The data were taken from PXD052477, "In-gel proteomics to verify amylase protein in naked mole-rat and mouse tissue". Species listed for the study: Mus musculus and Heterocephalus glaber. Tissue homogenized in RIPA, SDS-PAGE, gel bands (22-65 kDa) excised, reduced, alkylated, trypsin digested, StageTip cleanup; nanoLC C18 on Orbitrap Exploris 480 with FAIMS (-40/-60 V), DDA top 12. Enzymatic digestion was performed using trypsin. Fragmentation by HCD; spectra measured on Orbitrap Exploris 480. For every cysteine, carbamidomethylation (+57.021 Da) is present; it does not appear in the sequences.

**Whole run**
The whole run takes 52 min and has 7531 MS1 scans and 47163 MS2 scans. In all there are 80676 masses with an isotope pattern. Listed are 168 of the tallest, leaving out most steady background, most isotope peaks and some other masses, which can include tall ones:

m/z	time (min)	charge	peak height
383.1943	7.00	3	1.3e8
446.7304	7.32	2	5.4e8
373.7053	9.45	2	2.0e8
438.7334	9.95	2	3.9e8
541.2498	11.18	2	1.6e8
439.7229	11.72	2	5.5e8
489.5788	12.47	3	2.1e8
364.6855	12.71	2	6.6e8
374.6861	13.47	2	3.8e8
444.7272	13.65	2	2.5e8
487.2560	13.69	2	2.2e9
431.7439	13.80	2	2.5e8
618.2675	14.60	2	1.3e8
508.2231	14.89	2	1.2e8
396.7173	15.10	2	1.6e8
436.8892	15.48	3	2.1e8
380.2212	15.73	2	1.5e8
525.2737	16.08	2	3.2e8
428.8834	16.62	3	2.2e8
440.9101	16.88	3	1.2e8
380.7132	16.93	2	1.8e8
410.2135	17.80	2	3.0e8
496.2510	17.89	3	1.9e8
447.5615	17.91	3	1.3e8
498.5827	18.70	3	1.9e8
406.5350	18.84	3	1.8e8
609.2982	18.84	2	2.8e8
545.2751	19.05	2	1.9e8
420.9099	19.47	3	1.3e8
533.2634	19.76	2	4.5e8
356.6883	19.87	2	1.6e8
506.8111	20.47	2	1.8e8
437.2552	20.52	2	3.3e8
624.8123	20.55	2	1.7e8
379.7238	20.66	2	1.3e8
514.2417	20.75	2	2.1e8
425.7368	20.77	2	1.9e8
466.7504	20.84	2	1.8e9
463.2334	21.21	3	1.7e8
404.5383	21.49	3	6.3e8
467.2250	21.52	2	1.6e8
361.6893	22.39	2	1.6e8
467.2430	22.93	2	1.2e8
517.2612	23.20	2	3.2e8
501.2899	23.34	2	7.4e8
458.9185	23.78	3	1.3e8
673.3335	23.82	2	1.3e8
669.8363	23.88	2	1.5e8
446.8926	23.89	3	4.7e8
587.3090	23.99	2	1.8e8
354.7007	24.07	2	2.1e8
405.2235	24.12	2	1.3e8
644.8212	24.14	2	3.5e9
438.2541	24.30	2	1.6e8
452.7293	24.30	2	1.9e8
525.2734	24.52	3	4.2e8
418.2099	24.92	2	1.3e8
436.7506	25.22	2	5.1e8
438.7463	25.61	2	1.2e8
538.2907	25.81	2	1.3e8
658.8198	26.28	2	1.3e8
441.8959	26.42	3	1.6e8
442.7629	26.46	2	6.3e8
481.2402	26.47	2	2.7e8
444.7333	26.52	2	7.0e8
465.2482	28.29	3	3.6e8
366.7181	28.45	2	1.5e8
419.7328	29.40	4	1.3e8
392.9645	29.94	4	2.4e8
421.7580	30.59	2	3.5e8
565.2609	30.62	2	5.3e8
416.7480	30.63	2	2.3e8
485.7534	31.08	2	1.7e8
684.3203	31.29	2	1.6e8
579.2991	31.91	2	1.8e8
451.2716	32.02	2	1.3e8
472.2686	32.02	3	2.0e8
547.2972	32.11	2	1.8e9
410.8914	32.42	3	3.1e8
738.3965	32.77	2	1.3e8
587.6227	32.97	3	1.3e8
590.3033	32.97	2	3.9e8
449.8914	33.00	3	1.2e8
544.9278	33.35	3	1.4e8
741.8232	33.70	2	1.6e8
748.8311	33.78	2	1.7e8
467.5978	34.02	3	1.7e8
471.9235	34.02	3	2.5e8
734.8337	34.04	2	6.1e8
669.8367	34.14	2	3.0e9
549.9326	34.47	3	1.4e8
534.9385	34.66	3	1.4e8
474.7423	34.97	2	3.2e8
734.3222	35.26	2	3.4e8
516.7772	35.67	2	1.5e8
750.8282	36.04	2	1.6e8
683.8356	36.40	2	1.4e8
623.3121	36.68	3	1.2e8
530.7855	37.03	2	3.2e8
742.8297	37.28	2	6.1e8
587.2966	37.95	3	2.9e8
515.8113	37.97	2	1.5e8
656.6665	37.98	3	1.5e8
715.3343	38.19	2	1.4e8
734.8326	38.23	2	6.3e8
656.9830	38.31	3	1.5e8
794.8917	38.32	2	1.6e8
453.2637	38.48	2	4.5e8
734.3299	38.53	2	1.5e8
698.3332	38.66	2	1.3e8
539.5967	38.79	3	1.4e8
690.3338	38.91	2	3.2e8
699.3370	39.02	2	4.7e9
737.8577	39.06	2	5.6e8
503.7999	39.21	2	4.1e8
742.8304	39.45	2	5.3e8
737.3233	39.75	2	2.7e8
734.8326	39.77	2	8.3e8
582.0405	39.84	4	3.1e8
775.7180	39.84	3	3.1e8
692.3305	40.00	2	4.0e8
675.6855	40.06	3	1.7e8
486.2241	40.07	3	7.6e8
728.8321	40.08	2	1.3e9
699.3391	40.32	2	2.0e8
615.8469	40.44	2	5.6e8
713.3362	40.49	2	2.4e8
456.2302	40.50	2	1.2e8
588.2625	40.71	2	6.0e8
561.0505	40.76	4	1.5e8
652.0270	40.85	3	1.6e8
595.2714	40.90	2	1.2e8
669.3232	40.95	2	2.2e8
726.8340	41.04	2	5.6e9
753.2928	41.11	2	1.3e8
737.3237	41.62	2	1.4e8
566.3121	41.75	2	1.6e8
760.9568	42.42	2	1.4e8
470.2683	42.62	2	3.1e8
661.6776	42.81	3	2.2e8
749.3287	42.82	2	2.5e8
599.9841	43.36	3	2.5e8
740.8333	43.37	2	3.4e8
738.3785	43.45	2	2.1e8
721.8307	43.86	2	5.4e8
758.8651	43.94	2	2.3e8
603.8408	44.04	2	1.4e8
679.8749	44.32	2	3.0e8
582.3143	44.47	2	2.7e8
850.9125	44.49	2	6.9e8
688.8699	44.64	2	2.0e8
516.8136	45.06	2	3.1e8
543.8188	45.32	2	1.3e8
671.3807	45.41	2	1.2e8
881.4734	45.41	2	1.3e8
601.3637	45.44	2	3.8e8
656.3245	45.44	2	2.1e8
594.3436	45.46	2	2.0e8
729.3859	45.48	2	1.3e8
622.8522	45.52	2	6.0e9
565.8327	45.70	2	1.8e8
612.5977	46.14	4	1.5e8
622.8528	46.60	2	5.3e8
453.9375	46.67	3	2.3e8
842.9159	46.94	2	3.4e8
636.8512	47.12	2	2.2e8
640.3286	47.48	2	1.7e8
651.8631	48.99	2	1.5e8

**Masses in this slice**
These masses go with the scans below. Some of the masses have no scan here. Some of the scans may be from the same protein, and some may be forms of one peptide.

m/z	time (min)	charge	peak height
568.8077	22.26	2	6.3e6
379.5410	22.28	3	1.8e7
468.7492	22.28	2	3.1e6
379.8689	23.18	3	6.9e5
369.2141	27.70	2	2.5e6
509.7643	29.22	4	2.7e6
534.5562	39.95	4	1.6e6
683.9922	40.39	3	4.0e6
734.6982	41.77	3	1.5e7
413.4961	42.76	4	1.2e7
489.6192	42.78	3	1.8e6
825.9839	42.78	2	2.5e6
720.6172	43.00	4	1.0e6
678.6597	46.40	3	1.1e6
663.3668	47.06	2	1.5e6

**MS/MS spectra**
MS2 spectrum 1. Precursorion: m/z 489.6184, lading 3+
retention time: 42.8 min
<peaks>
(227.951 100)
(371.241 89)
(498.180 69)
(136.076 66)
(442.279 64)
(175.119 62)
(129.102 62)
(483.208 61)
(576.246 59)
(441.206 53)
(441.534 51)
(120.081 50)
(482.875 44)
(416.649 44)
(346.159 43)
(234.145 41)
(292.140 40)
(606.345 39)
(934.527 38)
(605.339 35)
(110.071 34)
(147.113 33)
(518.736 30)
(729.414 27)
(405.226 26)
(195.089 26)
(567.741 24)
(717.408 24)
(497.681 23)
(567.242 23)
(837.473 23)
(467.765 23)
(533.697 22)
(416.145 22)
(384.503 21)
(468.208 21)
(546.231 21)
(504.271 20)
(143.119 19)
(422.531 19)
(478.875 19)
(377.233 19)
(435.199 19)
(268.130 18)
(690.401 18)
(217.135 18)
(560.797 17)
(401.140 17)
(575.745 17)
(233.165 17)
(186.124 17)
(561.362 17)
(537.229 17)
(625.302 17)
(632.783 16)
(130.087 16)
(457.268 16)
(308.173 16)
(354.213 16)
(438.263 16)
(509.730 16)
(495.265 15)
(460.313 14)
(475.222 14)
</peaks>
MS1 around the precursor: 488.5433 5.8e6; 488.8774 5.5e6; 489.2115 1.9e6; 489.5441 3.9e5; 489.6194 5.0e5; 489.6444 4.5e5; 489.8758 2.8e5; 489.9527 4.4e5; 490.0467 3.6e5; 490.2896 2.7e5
Sequences that fit:
#1 PGHLKPFETLLSK - near certain, 99%
From: glutathione transferase (LOC101696396, A0AAX6QZR1, Heterocephalus glaber)
Ion assignments: 110.071: imm H | 120.081: imm F | 129.102: y1-H2O | 130.087: y1-NH3 | 147.113: y1 | 234.145: y2 | 292.140: b3 | 308.173: GHL internal | 405.226: b4 | 457.268: y12^3+ | 460.313: y4 | 467.765: y8^2+ | 475.222: PFET internal | 495.265: b9-H2O^2+ | 504.271: b9^2+ | 561.362: y5 | 690.401: y6 | 837.473: y7 | 934.527: y8

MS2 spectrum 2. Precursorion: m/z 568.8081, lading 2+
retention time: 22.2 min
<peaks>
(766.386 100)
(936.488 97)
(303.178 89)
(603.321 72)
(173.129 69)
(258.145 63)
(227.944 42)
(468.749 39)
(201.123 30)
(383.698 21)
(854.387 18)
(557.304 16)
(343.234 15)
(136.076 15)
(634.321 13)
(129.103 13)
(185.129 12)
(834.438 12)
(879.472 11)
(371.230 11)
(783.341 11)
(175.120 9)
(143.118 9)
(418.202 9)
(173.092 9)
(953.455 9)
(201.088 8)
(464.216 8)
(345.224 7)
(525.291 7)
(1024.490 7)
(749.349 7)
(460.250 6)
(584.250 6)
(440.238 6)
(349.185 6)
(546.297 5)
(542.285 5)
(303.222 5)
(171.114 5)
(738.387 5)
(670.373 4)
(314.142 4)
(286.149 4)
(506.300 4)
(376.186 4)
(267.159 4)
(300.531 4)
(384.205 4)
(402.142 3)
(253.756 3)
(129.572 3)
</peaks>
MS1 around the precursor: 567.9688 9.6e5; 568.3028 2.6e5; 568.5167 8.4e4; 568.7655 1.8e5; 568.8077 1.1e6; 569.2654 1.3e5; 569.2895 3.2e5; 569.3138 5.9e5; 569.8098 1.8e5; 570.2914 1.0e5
Sequences that fit:
#1 SLGLYGKDQR - near certain, 99%
From: glutathione transferase (LOC101696396, A0AAX6QZR1, Heterocephalus glaber)
Ion assignments: 136.076: imm Y | 143.118: LG-CO internal | 171.114: LG internal | 173.129: a2 | 175.120: y1 | 201.123: b2 | 258.145: b3 | 286.149: y2-NH3 | 303.178: y2 | 343.234: a4 | 349.185: YGK internal | 371.230: b4 | 383.698: y6^2+ | 418.202: y3 | 440.238: y7^2+ | 464.216: YGKD internal | 468.749: y8^2+ | 525.291: y9^2+ | 546.297: y4 | 603.321: y5 | 749.349: y6-NH3 | 766.386: y6 | 834.438: b8 | 879.472: y7 | 936.488: y8

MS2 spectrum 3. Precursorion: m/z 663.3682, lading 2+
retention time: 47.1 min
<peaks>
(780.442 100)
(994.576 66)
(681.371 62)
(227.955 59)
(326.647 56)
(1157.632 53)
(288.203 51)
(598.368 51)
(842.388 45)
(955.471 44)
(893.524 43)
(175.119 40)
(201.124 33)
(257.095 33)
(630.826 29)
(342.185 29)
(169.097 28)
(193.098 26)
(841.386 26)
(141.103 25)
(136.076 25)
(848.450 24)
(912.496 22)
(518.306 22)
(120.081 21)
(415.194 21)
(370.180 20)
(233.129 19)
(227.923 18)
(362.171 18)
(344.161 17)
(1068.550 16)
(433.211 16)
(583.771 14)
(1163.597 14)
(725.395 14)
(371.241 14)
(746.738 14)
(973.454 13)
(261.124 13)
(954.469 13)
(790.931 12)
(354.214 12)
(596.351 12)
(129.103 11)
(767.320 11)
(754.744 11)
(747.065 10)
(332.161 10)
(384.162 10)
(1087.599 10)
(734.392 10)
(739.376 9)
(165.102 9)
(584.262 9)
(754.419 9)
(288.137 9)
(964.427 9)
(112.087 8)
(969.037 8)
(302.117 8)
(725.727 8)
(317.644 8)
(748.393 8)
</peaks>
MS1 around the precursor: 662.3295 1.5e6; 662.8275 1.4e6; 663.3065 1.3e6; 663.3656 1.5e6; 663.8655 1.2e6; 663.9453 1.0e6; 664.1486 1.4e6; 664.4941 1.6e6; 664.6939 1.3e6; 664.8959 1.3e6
Sequences that fit:
#1 APYTIVYFPVR - near certain, 99%
From: glutathione transferase (LOC101696396, A0AAX6QZR1, Heterocephalus glaber)
Ion assignments: 112.087: imm R-NH3 | 120.081: imm F | 136.076: imm Y | 141.103: a2 | 169.097: b2 | 175.119: y1 | 332.161: b3 | 344.161: PYT-H2O internal | 354.214: y3-NH3 | 362.171: PYT internal | 371.241: y3 | 415.194: b4-H2O | 433.211: b4 | 518.306: y4 | 681.371: y5 | 780.442: y6 | 893.524: y7 | 994.576: y8 | 1157.632: y9

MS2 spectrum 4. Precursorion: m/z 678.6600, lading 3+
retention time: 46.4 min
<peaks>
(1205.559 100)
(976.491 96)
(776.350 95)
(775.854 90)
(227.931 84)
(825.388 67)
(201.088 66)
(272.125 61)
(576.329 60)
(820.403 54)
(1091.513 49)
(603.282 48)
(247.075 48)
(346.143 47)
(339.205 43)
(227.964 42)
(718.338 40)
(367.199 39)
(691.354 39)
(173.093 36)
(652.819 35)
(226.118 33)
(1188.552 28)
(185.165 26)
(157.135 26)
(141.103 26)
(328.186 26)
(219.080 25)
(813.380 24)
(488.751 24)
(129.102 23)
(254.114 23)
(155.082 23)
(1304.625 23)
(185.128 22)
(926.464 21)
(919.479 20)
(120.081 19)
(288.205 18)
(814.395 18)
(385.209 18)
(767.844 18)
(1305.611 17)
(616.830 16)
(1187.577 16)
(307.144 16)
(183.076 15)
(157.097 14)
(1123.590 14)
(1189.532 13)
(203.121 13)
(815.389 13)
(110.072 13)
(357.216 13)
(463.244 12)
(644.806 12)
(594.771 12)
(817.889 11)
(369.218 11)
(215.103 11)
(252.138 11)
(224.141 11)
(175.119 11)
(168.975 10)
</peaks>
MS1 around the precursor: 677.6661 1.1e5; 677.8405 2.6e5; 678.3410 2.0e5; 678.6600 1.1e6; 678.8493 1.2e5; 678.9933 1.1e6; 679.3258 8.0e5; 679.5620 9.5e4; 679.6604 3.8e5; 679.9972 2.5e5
Sequences that fit:
#1 EAALVDMVNDGVEDLRCK - near certain, 99%
From: glutathione transferase (LOC101696396, A0AAX6QZR1, Heterocephalus glaber)
Ion assignments: 129.102: y1-H2O | 157.097: GV internal | 157.135: AL-CO internal | 173.093: a2 | 183.076: b2-H2O | 185.128: AL internal | 201.088: b2 | 215.103: VD internal | 219.080: DM-CO internal | 247.075: DM internal | 254.114: b3-H2O | 272.125: b3 | 307.144: y2 | 328.186: LVD internal | 346.143: VDM internal | 357.216: a4 | 367.199: b4-H2O | 385.209: b4 | 463.244: y3 | 488.751: y8^2+ | 576.329: y4 | 594.771: y10-NH3^2+ | 603.282: y10^2+ | 652.819: y11^2+ | 691.354: y5 | 718.338: y12^2+ | 775.854: y13^2+ | 776.350: y13^2+ isotope | 820.403: y6 | 825.388: y14^2+ | 919.479: y7 | 976.491: y8 | 1091.513: y9 | 1205.559: y10 | 1304.625: y11

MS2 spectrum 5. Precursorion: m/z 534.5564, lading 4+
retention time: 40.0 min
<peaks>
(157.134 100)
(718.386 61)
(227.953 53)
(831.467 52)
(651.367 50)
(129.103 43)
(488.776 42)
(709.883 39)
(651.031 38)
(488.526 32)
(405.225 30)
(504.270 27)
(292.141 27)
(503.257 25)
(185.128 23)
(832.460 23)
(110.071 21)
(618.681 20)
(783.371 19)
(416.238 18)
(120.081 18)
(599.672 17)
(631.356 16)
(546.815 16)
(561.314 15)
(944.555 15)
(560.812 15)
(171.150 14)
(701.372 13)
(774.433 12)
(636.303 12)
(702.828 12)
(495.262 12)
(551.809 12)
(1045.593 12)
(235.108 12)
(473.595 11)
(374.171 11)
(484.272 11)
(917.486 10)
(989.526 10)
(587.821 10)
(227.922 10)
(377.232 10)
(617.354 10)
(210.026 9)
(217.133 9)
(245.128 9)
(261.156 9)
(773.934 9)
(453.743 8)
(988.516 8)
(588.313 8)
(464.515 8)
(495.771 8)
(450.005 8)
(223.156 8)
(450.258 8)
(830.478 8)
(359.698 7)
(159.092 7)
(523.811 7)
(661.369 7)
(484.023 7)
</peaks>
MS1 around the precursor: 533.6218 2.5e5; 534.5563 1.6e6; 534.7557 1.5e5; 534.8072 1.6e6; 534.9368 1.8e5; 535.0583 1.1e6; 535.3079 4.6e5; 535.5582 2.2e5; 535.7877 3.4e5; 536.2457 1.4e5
Sequences that fit:
#1 ALPGHLKPFETLLSKNQGGK - near certain, 99%
From: glutathione transferase (LOC101696396, A0AAX6QZR1, Heterocephalus glaber)
Ion assignments: 110.071: imm H | 120.081: imm F | 129.103: y1-H2O | 157.134: a2 | 185.128: b2 | 217.133: PF-CO internal | 245.128: PF internal | 261.156: y3 | 292.141: PGH internal | 359.698: y7^2+ | 374.171: PFE internal | 405.225: LPGH internal | 416.238: y8^2+ | 473.595: y13^3+ | 488.526: y18^4+ | 488.776: y18^4+ isotope | 503.257: y5 | 587.821: y11^2+ | 599.672: y16^3+ | 618.681: y17^3+ | 631.356: y6 | 651.031: y18^3+ | 651.367: y18^3+ isotope | 661.369: y12^2+ | 701.372: y13-NH3^2+ | 709.883: y13^2+ | 718.386: y7 | 773.934: y14^2+ | 774.433: y14^2+ isotope | 830.478: y15^2+ | 831.467: y8 | 944.555: y9 | 1045.593: y10

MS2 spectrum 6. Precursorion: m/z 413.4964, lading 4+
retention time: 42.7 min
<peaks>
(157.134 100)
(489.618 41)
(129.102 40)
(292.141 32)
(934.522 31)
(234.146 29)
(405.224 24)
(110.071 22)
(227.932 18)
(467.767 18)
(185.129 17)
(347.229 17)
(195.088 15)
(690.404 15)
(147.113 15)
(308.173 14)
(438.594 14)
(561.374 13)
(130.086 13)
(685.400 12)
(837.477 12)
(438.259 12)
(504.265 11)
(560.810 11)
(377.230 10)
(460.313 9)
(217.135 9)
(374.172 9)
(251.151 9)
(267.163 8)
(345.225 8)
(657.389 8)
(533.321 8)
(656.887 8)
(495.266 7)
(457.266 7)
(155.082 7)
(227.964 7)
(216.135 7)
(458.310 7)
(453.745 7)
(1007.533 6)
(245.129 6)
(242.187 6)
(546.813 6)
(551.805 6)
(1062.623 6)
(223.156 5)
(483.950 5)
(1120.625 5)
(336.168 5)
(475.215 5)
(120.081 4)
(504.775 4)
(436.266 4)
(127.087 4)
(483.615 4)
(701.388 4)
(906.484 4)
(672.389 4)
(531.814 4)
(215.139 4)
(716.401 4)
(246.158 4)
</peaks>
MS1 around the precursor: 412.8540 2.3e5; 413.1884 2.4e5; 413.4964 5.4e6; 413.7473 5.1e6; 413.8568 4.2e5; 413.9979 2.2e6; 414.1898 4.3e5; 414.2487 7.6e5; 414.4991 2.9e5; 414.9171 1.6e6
Relative to scan 1, this peptide measures about 184.12 Da heavier. The two peak together, so the shorter may have broken off the longer in the ion source. The peaks in common include scan 1's y1, y2, y4, y6, y7, y8, y8^2+ and y12^3+.
Sequences that fit:
#1 ALPGHLKPFETLLSK - near certain, 99%
From: glutathione transferase (LOC101696396, A0AAX6QZR1, Heterocephalus glaber)
Ion assignments: 110.071: imm H | 120.081: imm F | 127.087: PG-CO internal | 129.102: y1-H2O | 130.086: y1-NH3 | 147.113: y1 | 155.082: PG internal | 157.134: a2 | 185.129: b2 | 195.088: GH internal | 215.139: TL internal | 216.135: y2-H2O | 217.135: PF-CO internal | 223.156: HL-CO internal | 234.146: y2 | 242.187: LK internal | 245.129: PF internal | 251.151: HL internal | 292.141: PGH internal | 308.173: GHL internal | 347.229: y3 | 374.172: PFE internal | 405.224: LPGH internal | 436.266: GHLK internal | 438.259: y11^3+ | 438.594: y11^3+ isotope | 457.266: y12^3+ | 460.313: y4 | 467.767: y8^2+ | 489.618: y13^3+ | 531.814: y9^2+ | 533.321: PGHLK internal | 656.887: y11^2+ | 657.389: y11^2+ isotope | 672.389: y6-H2O | 685.400: y12^2+ | 690.404: y6 | 701.388: PFETLL internal | 837.477: y7 | 934.522: y8 | 1062.623: y9

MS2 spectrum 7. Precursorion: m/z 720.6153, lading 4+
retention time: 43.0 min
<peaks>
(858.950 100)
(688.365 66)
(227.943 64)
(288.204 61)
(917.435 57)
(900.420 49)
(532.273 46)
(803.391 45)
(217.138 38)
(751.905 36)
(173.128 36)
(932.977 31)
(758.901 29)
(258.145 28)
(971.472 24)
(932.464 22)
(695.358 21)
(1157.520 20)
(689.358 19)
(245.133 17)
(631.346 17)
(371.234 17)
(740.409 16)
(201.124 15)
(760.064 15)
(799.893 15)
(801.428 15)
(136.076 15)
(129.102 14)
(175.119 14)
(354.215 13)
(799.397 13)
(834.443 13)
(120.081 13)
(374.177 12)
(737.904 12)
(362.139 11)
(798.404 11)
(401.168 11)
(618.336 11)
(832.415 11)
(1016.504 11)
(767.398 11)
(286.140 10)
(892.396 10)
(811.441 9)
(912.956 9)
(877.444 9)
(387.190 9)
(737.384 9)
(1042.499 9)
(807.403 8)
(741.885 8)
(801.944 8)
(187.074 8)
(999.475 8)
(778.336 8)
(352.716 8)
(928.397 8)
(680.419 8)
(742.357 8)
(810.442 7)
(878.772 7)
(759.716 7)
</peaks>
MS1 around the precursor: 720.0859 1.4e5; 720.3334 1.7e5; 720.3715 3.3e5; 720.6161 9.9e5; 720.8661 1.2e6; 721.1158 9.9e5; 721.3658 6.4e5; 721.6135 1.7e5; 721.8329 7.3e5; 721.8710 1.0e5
Against scan 2, this peptide measures about 1742.83 Da heavier. The peaks in common include that scan's b2, b3, b8 and y1.
Sequences that fit:
#1 SLGLYGKDQREAALVDM(+15.99)VNDGVEDLR - near certain, 99%
From: glutathione transferase (LOC101696396, A0AAX6QZR1, Heterocephalus glaber)
Ion assignments: 136.076: imm Y | 173.128: a2 | 175.119: y1 | 201.124: b2 | 258.145: b3 | 286.140: GVE internal | 288.204: y2 | 362.139: VDM(+15.99) internal | 401.168: DGVE internal | 532.273: y4 | 631.346: y5 | 688.365: y6 | 695.358: b13^2+ | 751.905: b14^2+ | 803.391: y7 | 834.443: b8 | 858.950: b16^2+ | 917.435: y8 | 932.464: b17^2+ | 999.475: y9-NH3 | 1016.504: y9

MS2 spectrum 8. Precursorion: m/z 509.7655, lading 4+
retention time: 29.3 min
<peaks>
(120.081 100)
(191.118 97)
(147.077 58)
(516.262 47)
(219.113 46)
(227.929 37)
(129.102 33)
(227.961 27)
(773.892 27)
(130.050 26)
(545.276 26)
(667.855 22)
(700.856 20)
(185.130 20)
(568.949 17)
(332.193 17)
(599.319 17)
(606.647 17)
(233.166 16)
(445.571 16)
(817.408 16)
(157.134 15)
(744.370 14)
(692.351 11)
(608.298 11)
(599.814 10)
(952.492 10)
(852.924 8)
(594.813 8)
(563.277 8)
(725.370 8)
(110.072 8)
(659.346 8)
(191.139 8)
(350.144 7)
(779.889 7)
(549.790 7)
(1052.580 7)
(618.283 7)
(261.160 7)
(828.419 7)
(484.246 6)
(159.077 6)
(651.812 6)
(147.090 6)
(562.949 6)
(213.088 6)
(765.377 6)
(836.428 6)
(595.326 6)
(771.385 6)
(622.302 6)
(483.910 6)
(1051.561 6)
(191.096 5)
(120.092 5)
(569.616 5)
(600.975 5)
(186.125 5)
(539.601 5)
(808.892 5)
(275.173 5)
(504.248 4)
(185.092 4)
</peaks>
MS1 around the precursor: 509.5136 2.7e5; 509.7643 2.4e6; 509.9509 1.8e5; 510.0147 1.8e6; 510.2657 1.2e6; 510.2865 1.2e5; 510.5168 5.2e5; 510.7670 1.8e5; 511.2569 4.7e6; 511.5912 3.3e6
Sequences that fit:
#1 AFLASPDHVNRPINGN(+0.98)GKQ - very likely, 85%
#2 AFLASPDHVNRPIN(+0.98)GNGKQ - long shot, 10%
These differ only in where the modification sits.
From: glutathione transferase (LOC101696396, A0AAX6QZR1, Heterocephalus glaber)
Ion assignments (first sequence): 110.072: imm H | 120.081: imm F | 130.050: y1-NH3 | 147.077: y1 | 157.134: LA-CO internal | 159.077: AS internal | 185.092: SP internal | 185.130: LA internal | 186.125: GK internal | 191.118: a2 | 213.088: PD internal | 219.113: b2 | 233.166: FL-CO internal | 261.160: FL internal | 275.173: y2 | 332.193: b3 | 350.144: PDH internal | 445.571: y12^3+ | 483.910: y13^3+ | 484.246: y9-NH3^2+ | 504.248: y5 | 516.262: y14^3+ | 545.276: y15^3+ | 549.790: y10^2+ | 568.949: b16^3+ | 599.319: y11^2+ | 606.647: y17^3+ | 618.283: y6 | 659.346: y12-NH3^2+ | 667.855: y12^2+ | 725.370: y13^2+ | 765.377: y14-NH3^2+ | 773.892: y14^2+ | 808.892: y15-NH3^2+ | 817.408: y15^2+ | 828.419: y8 | 852.924: b16^2+

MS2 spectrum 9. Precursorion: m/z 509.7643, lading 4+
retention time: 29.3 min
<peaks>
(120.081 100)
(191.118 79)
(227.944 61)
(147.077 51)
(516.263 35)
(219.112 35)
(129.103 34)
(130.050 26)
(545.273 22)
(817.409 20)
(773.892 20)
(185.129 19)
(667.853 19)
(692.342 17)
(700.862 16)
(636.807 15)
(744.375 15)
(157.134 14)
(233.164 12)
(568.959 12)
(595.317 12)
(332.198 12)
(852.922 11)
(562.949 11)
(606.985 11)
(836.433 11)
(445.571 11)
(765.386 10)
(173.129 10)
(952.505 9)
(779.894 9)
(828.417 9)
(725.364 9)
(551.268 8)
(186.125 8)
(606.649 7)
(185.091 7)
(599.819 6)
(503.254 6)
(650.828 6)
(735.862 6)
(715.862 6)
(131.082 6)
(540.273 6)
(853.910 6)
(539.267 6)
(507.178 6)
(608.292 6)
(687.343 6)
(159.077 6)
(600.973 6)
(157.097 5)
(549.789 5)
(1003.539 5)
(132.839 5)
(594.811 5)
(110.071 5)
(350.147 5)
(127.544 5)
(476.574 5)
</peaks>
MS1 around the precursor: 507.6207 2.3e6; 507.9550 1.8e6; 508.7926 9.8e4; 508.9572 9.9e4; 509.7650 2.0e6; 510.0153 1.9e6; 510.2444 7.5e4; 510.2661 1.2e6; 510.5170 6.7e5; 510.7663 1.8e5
The same precursor as scan 8 and at about the same time. A modification may sit on another residue here, which would move the fragments between the two sites. Shared peaks include that scan's y12^2+, y12^3+, y13^2+, y14^2+, y14^3+, y15^2+, y15^3+ and y17^3+.
Sequences that fit:
#1 AFLASPDHVNRPIN(+0.98)GNGKQ - likely, 80%
#2 AFLASPDHVNRPINGN(+0.98)GKQ - long shot, 10%
These differ only in where the modification sits.
From: glutathione transferase (LOC101696396, A0AAX6QZR1, Heterocephalus glaber)
Ion assignments (first sequence): 110.071: imm H | 120.081: imm F | 130.050: y1-NH3 | 131.082: AS-CO internal | 147.077: y1 | 157.097: SP-CO internal | 157.134: LA-CO internal | 159.077: AS internal | 185.091: SP internal | 185.129: LA internal | 186.125: GK internal | 191.118: a2 | 219.112: b2 | 332.198: b3 | 350.147: PDH internal | 445.571: y12^3+ | 503.254: y5 | 516.263: y14^3+ | 545.273: y15^3+ | 549.789: y10^2+ | 568.959: b16^3+ | 606.649: y17^3+ | 606.985: y17^3+ isotope | 667.853: y12^2+ | 725.364: y13^2+ | 765.386: y14-NH3^2+ | 773.892: y14^2+ | 817.409: y15^2+ | 828.417: y8 | 852.922: b16^2+

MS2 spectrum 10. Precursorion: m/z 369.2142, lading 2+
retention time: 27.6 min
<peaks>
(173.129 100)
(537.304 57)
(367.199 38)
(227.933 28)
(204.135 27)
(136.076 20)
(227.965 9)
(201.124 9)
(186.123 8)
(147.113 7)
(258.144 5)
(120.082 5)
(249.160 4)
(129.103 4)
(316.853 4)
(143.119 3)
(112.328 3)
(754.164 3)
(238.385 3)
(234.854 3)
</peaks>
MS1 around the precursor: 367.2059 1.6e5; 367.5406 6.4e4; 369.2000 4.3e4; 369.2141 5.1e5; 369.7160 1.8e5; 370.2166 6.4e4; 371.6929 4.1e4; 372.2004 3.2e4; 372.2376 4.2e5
Relative to scan 2, this peptide measures about 399.19 Da lighter. The peaks in common include scan 2's b2 and b3. Shifted by that mass: that scan's y4 to 147.113 (y1 here), y5 to 204.135 (y2 here), y6 to 367.199 (y3 here), y8 to 537.304 (y5 here).
Sequences that fit:
#1 SLGLYGK - very likely, 95%
From: glutathione transferase (LOC101696396, A0AAX6QZR1, Heterocephalus glaber) (or a close relative)
Ion assignments: 129.103: y1-H2O | 136.076: imm Y | 147.113: y1 | 173.129: a2 | 186.123: y2-H2O | 201.124: b2 | 204.135: y2 | 258.144: b3 | 367.199: y3 | 537.304: y5

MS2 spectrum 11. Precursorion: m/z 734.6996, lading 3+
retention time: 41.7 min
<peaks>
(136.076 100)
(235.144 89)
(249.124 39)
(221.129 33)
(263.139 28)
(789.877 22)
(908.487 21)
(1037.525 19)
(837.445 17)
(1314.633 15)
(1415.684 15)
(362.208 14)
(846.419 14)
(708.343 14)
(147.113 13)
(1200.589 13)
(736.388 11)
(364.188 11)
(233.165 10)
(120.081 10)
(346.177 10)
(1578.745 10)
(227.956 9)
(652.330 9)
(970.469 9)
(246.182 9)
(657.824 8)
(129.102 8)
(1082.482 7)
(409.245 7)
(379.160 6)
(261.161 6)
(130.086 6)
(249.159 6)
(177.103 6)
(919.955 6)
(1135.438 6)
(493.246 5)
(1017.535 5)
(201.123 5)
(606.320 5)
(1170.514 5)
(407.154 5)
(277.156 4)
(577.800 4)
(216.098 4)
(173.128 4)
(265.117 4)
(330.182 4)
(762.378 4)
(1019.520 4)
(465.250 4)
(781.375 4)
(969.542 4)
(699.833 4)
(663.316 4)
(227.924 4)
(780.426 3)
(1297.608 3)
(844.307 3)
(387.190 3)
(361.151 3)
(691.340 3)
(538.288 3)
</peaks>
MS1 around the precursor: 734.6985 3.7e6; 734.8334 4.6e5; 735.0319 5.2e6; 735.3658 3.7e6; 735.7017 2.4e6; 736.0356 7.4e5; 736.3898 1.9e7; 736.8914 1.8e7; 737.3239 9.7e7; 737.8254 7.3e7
Sequences that fit:
#1 YVTFIYTNYEAGKNEYVK - near certain, 99%
From: glutathione transferase (LOC101696396, A0AAX6QZR1, Heterocephalus glaber)
Ion assignments: 120.081: imm F | 129.102: y1-H2O | 130.086: y1-NH3 | 136.076: imm Y | 147.113: y1 | 173.128: VT-CO internal | 201.123: VT internal | 216.098: TN internal | 221.129: TF-CO internal | 233.165: FI-CO internal | 235.144: a2 | 246.182: y2 | 249.124: TF internal | 249.159: IY-CO internal | 261.161: FI internal | 263.139: b2 | 265.117: YT internal | 277.156: IY internal | 346.177: b3-H2O | 361.151: YTN-H2O internal | 362.208: TFI internal | 364.188: b3 | 379.160: YTN internal | 407.154: NYE internal | 409.245: y3 | 493.246: b4-H2O | 538.288: y4 | 652.330: y5 | 657.824: y11^2+ | 699.833: y12-NH3^2+ | 708.343: y12^2+ | 780.426: y6 | 789.877: y13^2+ | 837.445: y7 | 846.419: y14^2+ | 908.487: y8 | 919.955: y15^2+ | 970.469: y16^2+ | 1019.520: y9-H2O | 1037.525: y9 | 1200.589: y10 | 1297.608: y11-NH3 | 1314.633: y11 | 1415.684: y12 | 1578.745: y13

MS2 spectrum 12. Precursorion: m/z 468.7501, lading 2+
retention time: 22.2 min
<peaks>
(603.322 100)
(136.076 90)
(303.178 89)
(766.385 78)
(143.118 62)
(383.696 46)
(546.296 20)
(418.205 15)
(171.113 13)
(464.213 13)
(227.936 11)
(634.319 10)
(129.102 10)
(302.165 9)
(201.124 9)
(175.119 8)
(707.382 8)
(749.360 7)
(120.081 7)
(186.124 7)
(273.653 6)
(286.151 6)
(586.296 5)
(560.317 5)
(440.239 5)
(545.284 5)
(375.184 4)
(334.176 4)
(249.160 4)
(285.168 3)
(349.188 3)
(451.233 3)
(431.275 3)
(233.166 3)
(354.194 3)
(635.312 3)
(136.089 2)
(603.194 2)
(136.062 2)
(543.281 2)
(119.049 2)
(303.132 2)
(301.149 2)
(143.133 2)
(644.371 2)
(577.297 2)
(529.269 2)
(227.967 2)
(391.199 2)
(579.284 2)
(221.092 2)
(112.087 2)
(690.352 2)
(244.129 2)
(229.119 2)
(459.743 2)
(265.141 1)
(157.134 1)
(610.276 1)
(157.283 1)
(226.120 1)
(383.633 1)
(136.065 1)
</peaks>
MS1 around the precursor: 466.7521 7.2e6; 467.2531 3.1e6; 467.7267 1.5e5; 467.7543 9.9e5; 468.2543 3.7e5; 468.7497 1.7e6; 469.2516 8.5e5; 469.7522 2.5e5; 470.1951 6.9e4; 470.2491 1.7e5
Against scan 2, this peptide measures about 200.12 Da lighter. The two peak together, so the shorter may have broken off the longer in the ion source. Shared peaks include scan 2's y1, y2, y3, y4, y5, y6, y6^2+ and y7^2+. Shifted by that mass: that scan's b4 to 171.113 (b2 here), b8 to 634.319 (b6 here).
Sequences that fit:
#1 GLYGKDQR - near certain, 99%
From: glutathione transferase (LOC101696396, A0AAX6QZR1, Heterocephalus glaber)
Ion assignments: 112.087: imm R-NH3 | 136.076: imm Y | 143.118: a2 | 171.113: b2 | 175.119: y1 | 186.124: GK internal | 221.092: YG internal | 244.129: KD internal | 265.141: y4-NH3^2+ | 273.653: y4^2+ | 285.168: y2-H2O | 286.151: y2-NH3 | 301.149: GKD internal | 302.165: y5^2+ | 303.178: y2 | 334.176: b3 | 349.188: YGK internal | 375.184: y6-NH3^2+ | 383.696: y6^2+ | 391.199: b4 | 418.205: y3 | 440.239: y7^2+ | 459.743: precursor-H2O^2+ | 464.213: YGKD internal | 529.269: y4-NH3 | 546.296: y4 | 586.296: y5-NH3 | 603.322: y5 | 634.319: b6 | 749.360: y6-NH3 | 766.385: y6

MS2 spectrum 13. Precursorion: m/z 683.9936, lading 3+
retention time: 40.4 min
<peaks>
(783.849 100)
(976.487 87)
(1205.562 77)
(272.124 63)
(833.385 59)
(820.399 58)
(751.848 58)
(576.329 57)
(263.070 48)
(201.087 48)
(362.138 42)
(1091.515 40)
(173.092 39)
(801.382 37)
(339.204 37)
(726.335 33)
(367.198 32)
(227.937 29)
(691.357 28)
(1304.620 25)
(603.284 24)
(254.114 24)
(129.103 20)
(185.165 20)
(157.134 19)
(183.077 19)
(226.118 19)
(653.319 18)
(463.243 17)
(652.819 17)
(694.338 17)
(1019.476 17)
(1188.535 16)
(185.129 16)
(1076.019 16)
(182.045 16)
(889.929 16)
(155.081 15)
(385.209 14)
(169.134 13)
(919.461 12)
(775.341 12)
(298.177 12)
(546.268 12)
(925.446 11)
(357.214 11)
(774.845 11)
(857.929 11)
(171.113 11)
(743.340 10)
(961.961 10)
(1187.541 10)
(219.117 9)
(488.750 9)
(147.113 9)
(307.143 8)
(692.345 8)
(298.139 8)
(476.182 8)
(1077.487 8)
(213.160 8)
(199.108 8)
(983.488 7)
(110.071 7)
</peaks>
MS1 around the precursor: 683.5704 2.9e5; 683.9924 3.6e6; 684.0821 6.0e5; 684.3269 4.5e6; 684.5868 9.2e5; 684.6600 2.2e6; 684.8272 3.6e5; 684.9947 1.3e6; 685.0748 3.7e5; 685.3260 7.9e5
Compared with scan 4, this peptide measures about 16.00 Da heavier. Recurring here: scan 4's y7, y8, y8^2+, y9, y10, y10^2+, y11 and y11^2+. Moved by the same mass, divided by the ion's charge: scan 4's y12^2+ to 726.335, y13^2+ to 783.849, y14^2+ to 833.385.
Sequences that fit:
#1 EAALVDM(+15.99)VNDGVEDLRCK - near certain, 99%
From: glutathione transferase (LOC101696396, A0AAX6QZR1, Heterocephalus glaber)
Ion assignments: 129.103: y1-H2O | 147.113: y1 | 157.134: AL-CO internal | 173.092: a2 | 183.077: b2-H2O | 185.129: AL internal | 185.165: LV-CO internal | 201.087: b2 | 213.160: LV internal | 254.114: b3-H2O | 263.070: DM(+15.99) internal | 272.124: b3 | 307.143: y2 | 357.214: a4 | 362.138: VDM(+15.99) internal | 367.198: b4-H2O | 385.209: b4 | 463.243: y3 | 476.182: DM(+15.99)VN internal | 488.750: y8^2+ | 546.268: y9^2+ | 576.329: y4 | 603.284: y10^2+ | 652.819: y11^2+ | 653.319: y11^2+ isotope | 691.357: y5 | 694.338: y12-CH4SO^2+ | 726.335: y12^2+ | 751.848: y13-CH4SO^2+ | 774.845: y13-H2O^2+ | 775.341: y13-NH3^2+ | 783.849: y13^2+ | 801.382: y14-CH4SO^2+ | 820.399: y6 | 833.385: y14^2+ | 857.929: y15-CH4SO^2+ | 889.929: y15^2+ | 919.461: y7 | 925.446: y16^2+ | 976.487: y8 | 1091.515: y9 | 1187.541: y10-H2O | 1188.535: y10-NH3 | 1205.562: y10 | 1304.620: y11

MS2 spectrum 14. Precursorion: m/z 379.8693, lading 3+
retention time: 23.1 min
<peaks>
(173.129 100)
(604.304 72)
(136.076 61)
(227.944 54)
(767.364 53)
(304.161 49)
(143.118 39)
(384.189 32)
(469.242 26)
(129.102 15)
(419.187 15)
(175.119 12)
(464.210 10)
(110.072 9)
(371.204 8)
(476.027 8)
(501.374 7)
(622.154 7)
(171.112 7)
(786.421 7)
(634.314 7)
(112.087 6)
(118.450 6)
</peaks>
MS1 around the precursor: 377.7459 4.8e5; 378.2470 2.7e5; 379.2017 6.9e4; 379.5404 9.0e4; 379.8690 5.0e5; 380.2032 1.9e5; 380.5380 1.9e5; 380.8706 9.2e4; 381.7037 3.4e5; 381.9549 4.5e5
Compared with scan 2, the neutral mass is about 0.98 Da heavier. Shared peaks include scan 2's y1. Shifted by that mass, divided by the ion's charge: that scan's y2 to 304.161, y3 to 419.187, y5 to 604.304, y6 to 767.364, y6^2+ to 384.189.
Sequences that fit:
#1 SLGLYGKDQ(+0.98)R - near certain, 99%
From: glutathione transferase (LOC101696396, A0AAX6QZR1, Heterocephalus glaber)
Ion assignments: 112.087: imm R-NH3 | 136.076: imm Y | 143.118: LG-CO internal | 171.112: LG internal | 173.129: a2 | 175.119: y1 | 304.161: y2 | 384.189: y6^2+ | 419.187: y3 | 464.210: YGKD internal | 469.242: y8^2+ | 604.304: y5 | 767.364: y6

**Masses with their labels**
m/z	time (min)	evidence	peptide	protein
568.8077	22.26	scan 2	SLGLYGKDQR	glutathione transferase (A0AAX6QZR1)
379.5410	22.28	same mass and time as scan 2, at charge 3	SLGLYGKDQR	glutathione transferase (A0AAX6QZR1)
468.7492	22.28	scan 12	GLYGKDQR	glutathione transferase (A0AAX6QZR1)
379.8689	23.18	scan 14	SLGLYGKDQ(+0.98)R	glutathione transferase (A0AAX6QZR1)
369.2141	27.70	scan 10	SLGLYGK	glutathione transferase (A0AAX6QZR1) (or a close relative)
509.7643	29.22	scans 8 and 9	AFLASPDHVNRPINGN(+0.98)GKQ (site uncertain)	glutathione transferase (A0AAX6QZR1)
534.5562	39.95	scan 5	ALPGHLKPFETLLSKNQGGK	glutathione transferase (A0AAX6QZR1)
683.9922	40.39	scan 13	EAALVDM(+15.99)VNDGVEDLRCK	glutathione transferase (A0AAX6QZR1)
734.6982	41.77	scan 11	YVTFIYTNYEAGKNEYVK	glutathione transferase (A0AAX6QZR1)
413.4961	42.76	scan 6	ALPGHLKPFETLLSK	glutathione transferase (A0AAX6QZR1)
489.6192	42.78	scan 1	PGHLKPFETLLSK	glutathione transferase (A0AAX6QZR1)
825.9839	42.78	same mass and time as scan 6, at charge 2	ALPGHLKPFETLLSK	glutathione transferase (A0AAX6QZR1)
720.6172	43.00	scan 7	SLGLYGKDQREAALVDM(+15.99)VNDGVEDLR	glutathione transferase (A0AAX6QZR1)
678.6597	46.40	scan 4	EAALVDMVNDGVEDLRCK	glutathione transferase (A0AAX6QZR1)
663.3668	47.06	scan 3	APYTIVYFPVR	glutathione transferase (A0AAX6QZR1)

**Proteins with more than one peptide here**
- Scans 1, 2, 3, 4, 5, 6, 7, 8, 9, 10, 11, 12, 13 and 14: 11 peptides of glutathione transferase (LOC101696396, A0AAX6QZR1, Heterocephalus glaber). These scans cover residues 106-116, 180-245 and 296-314 of its 314 residues. 1 of the peptides could also come from a close relative.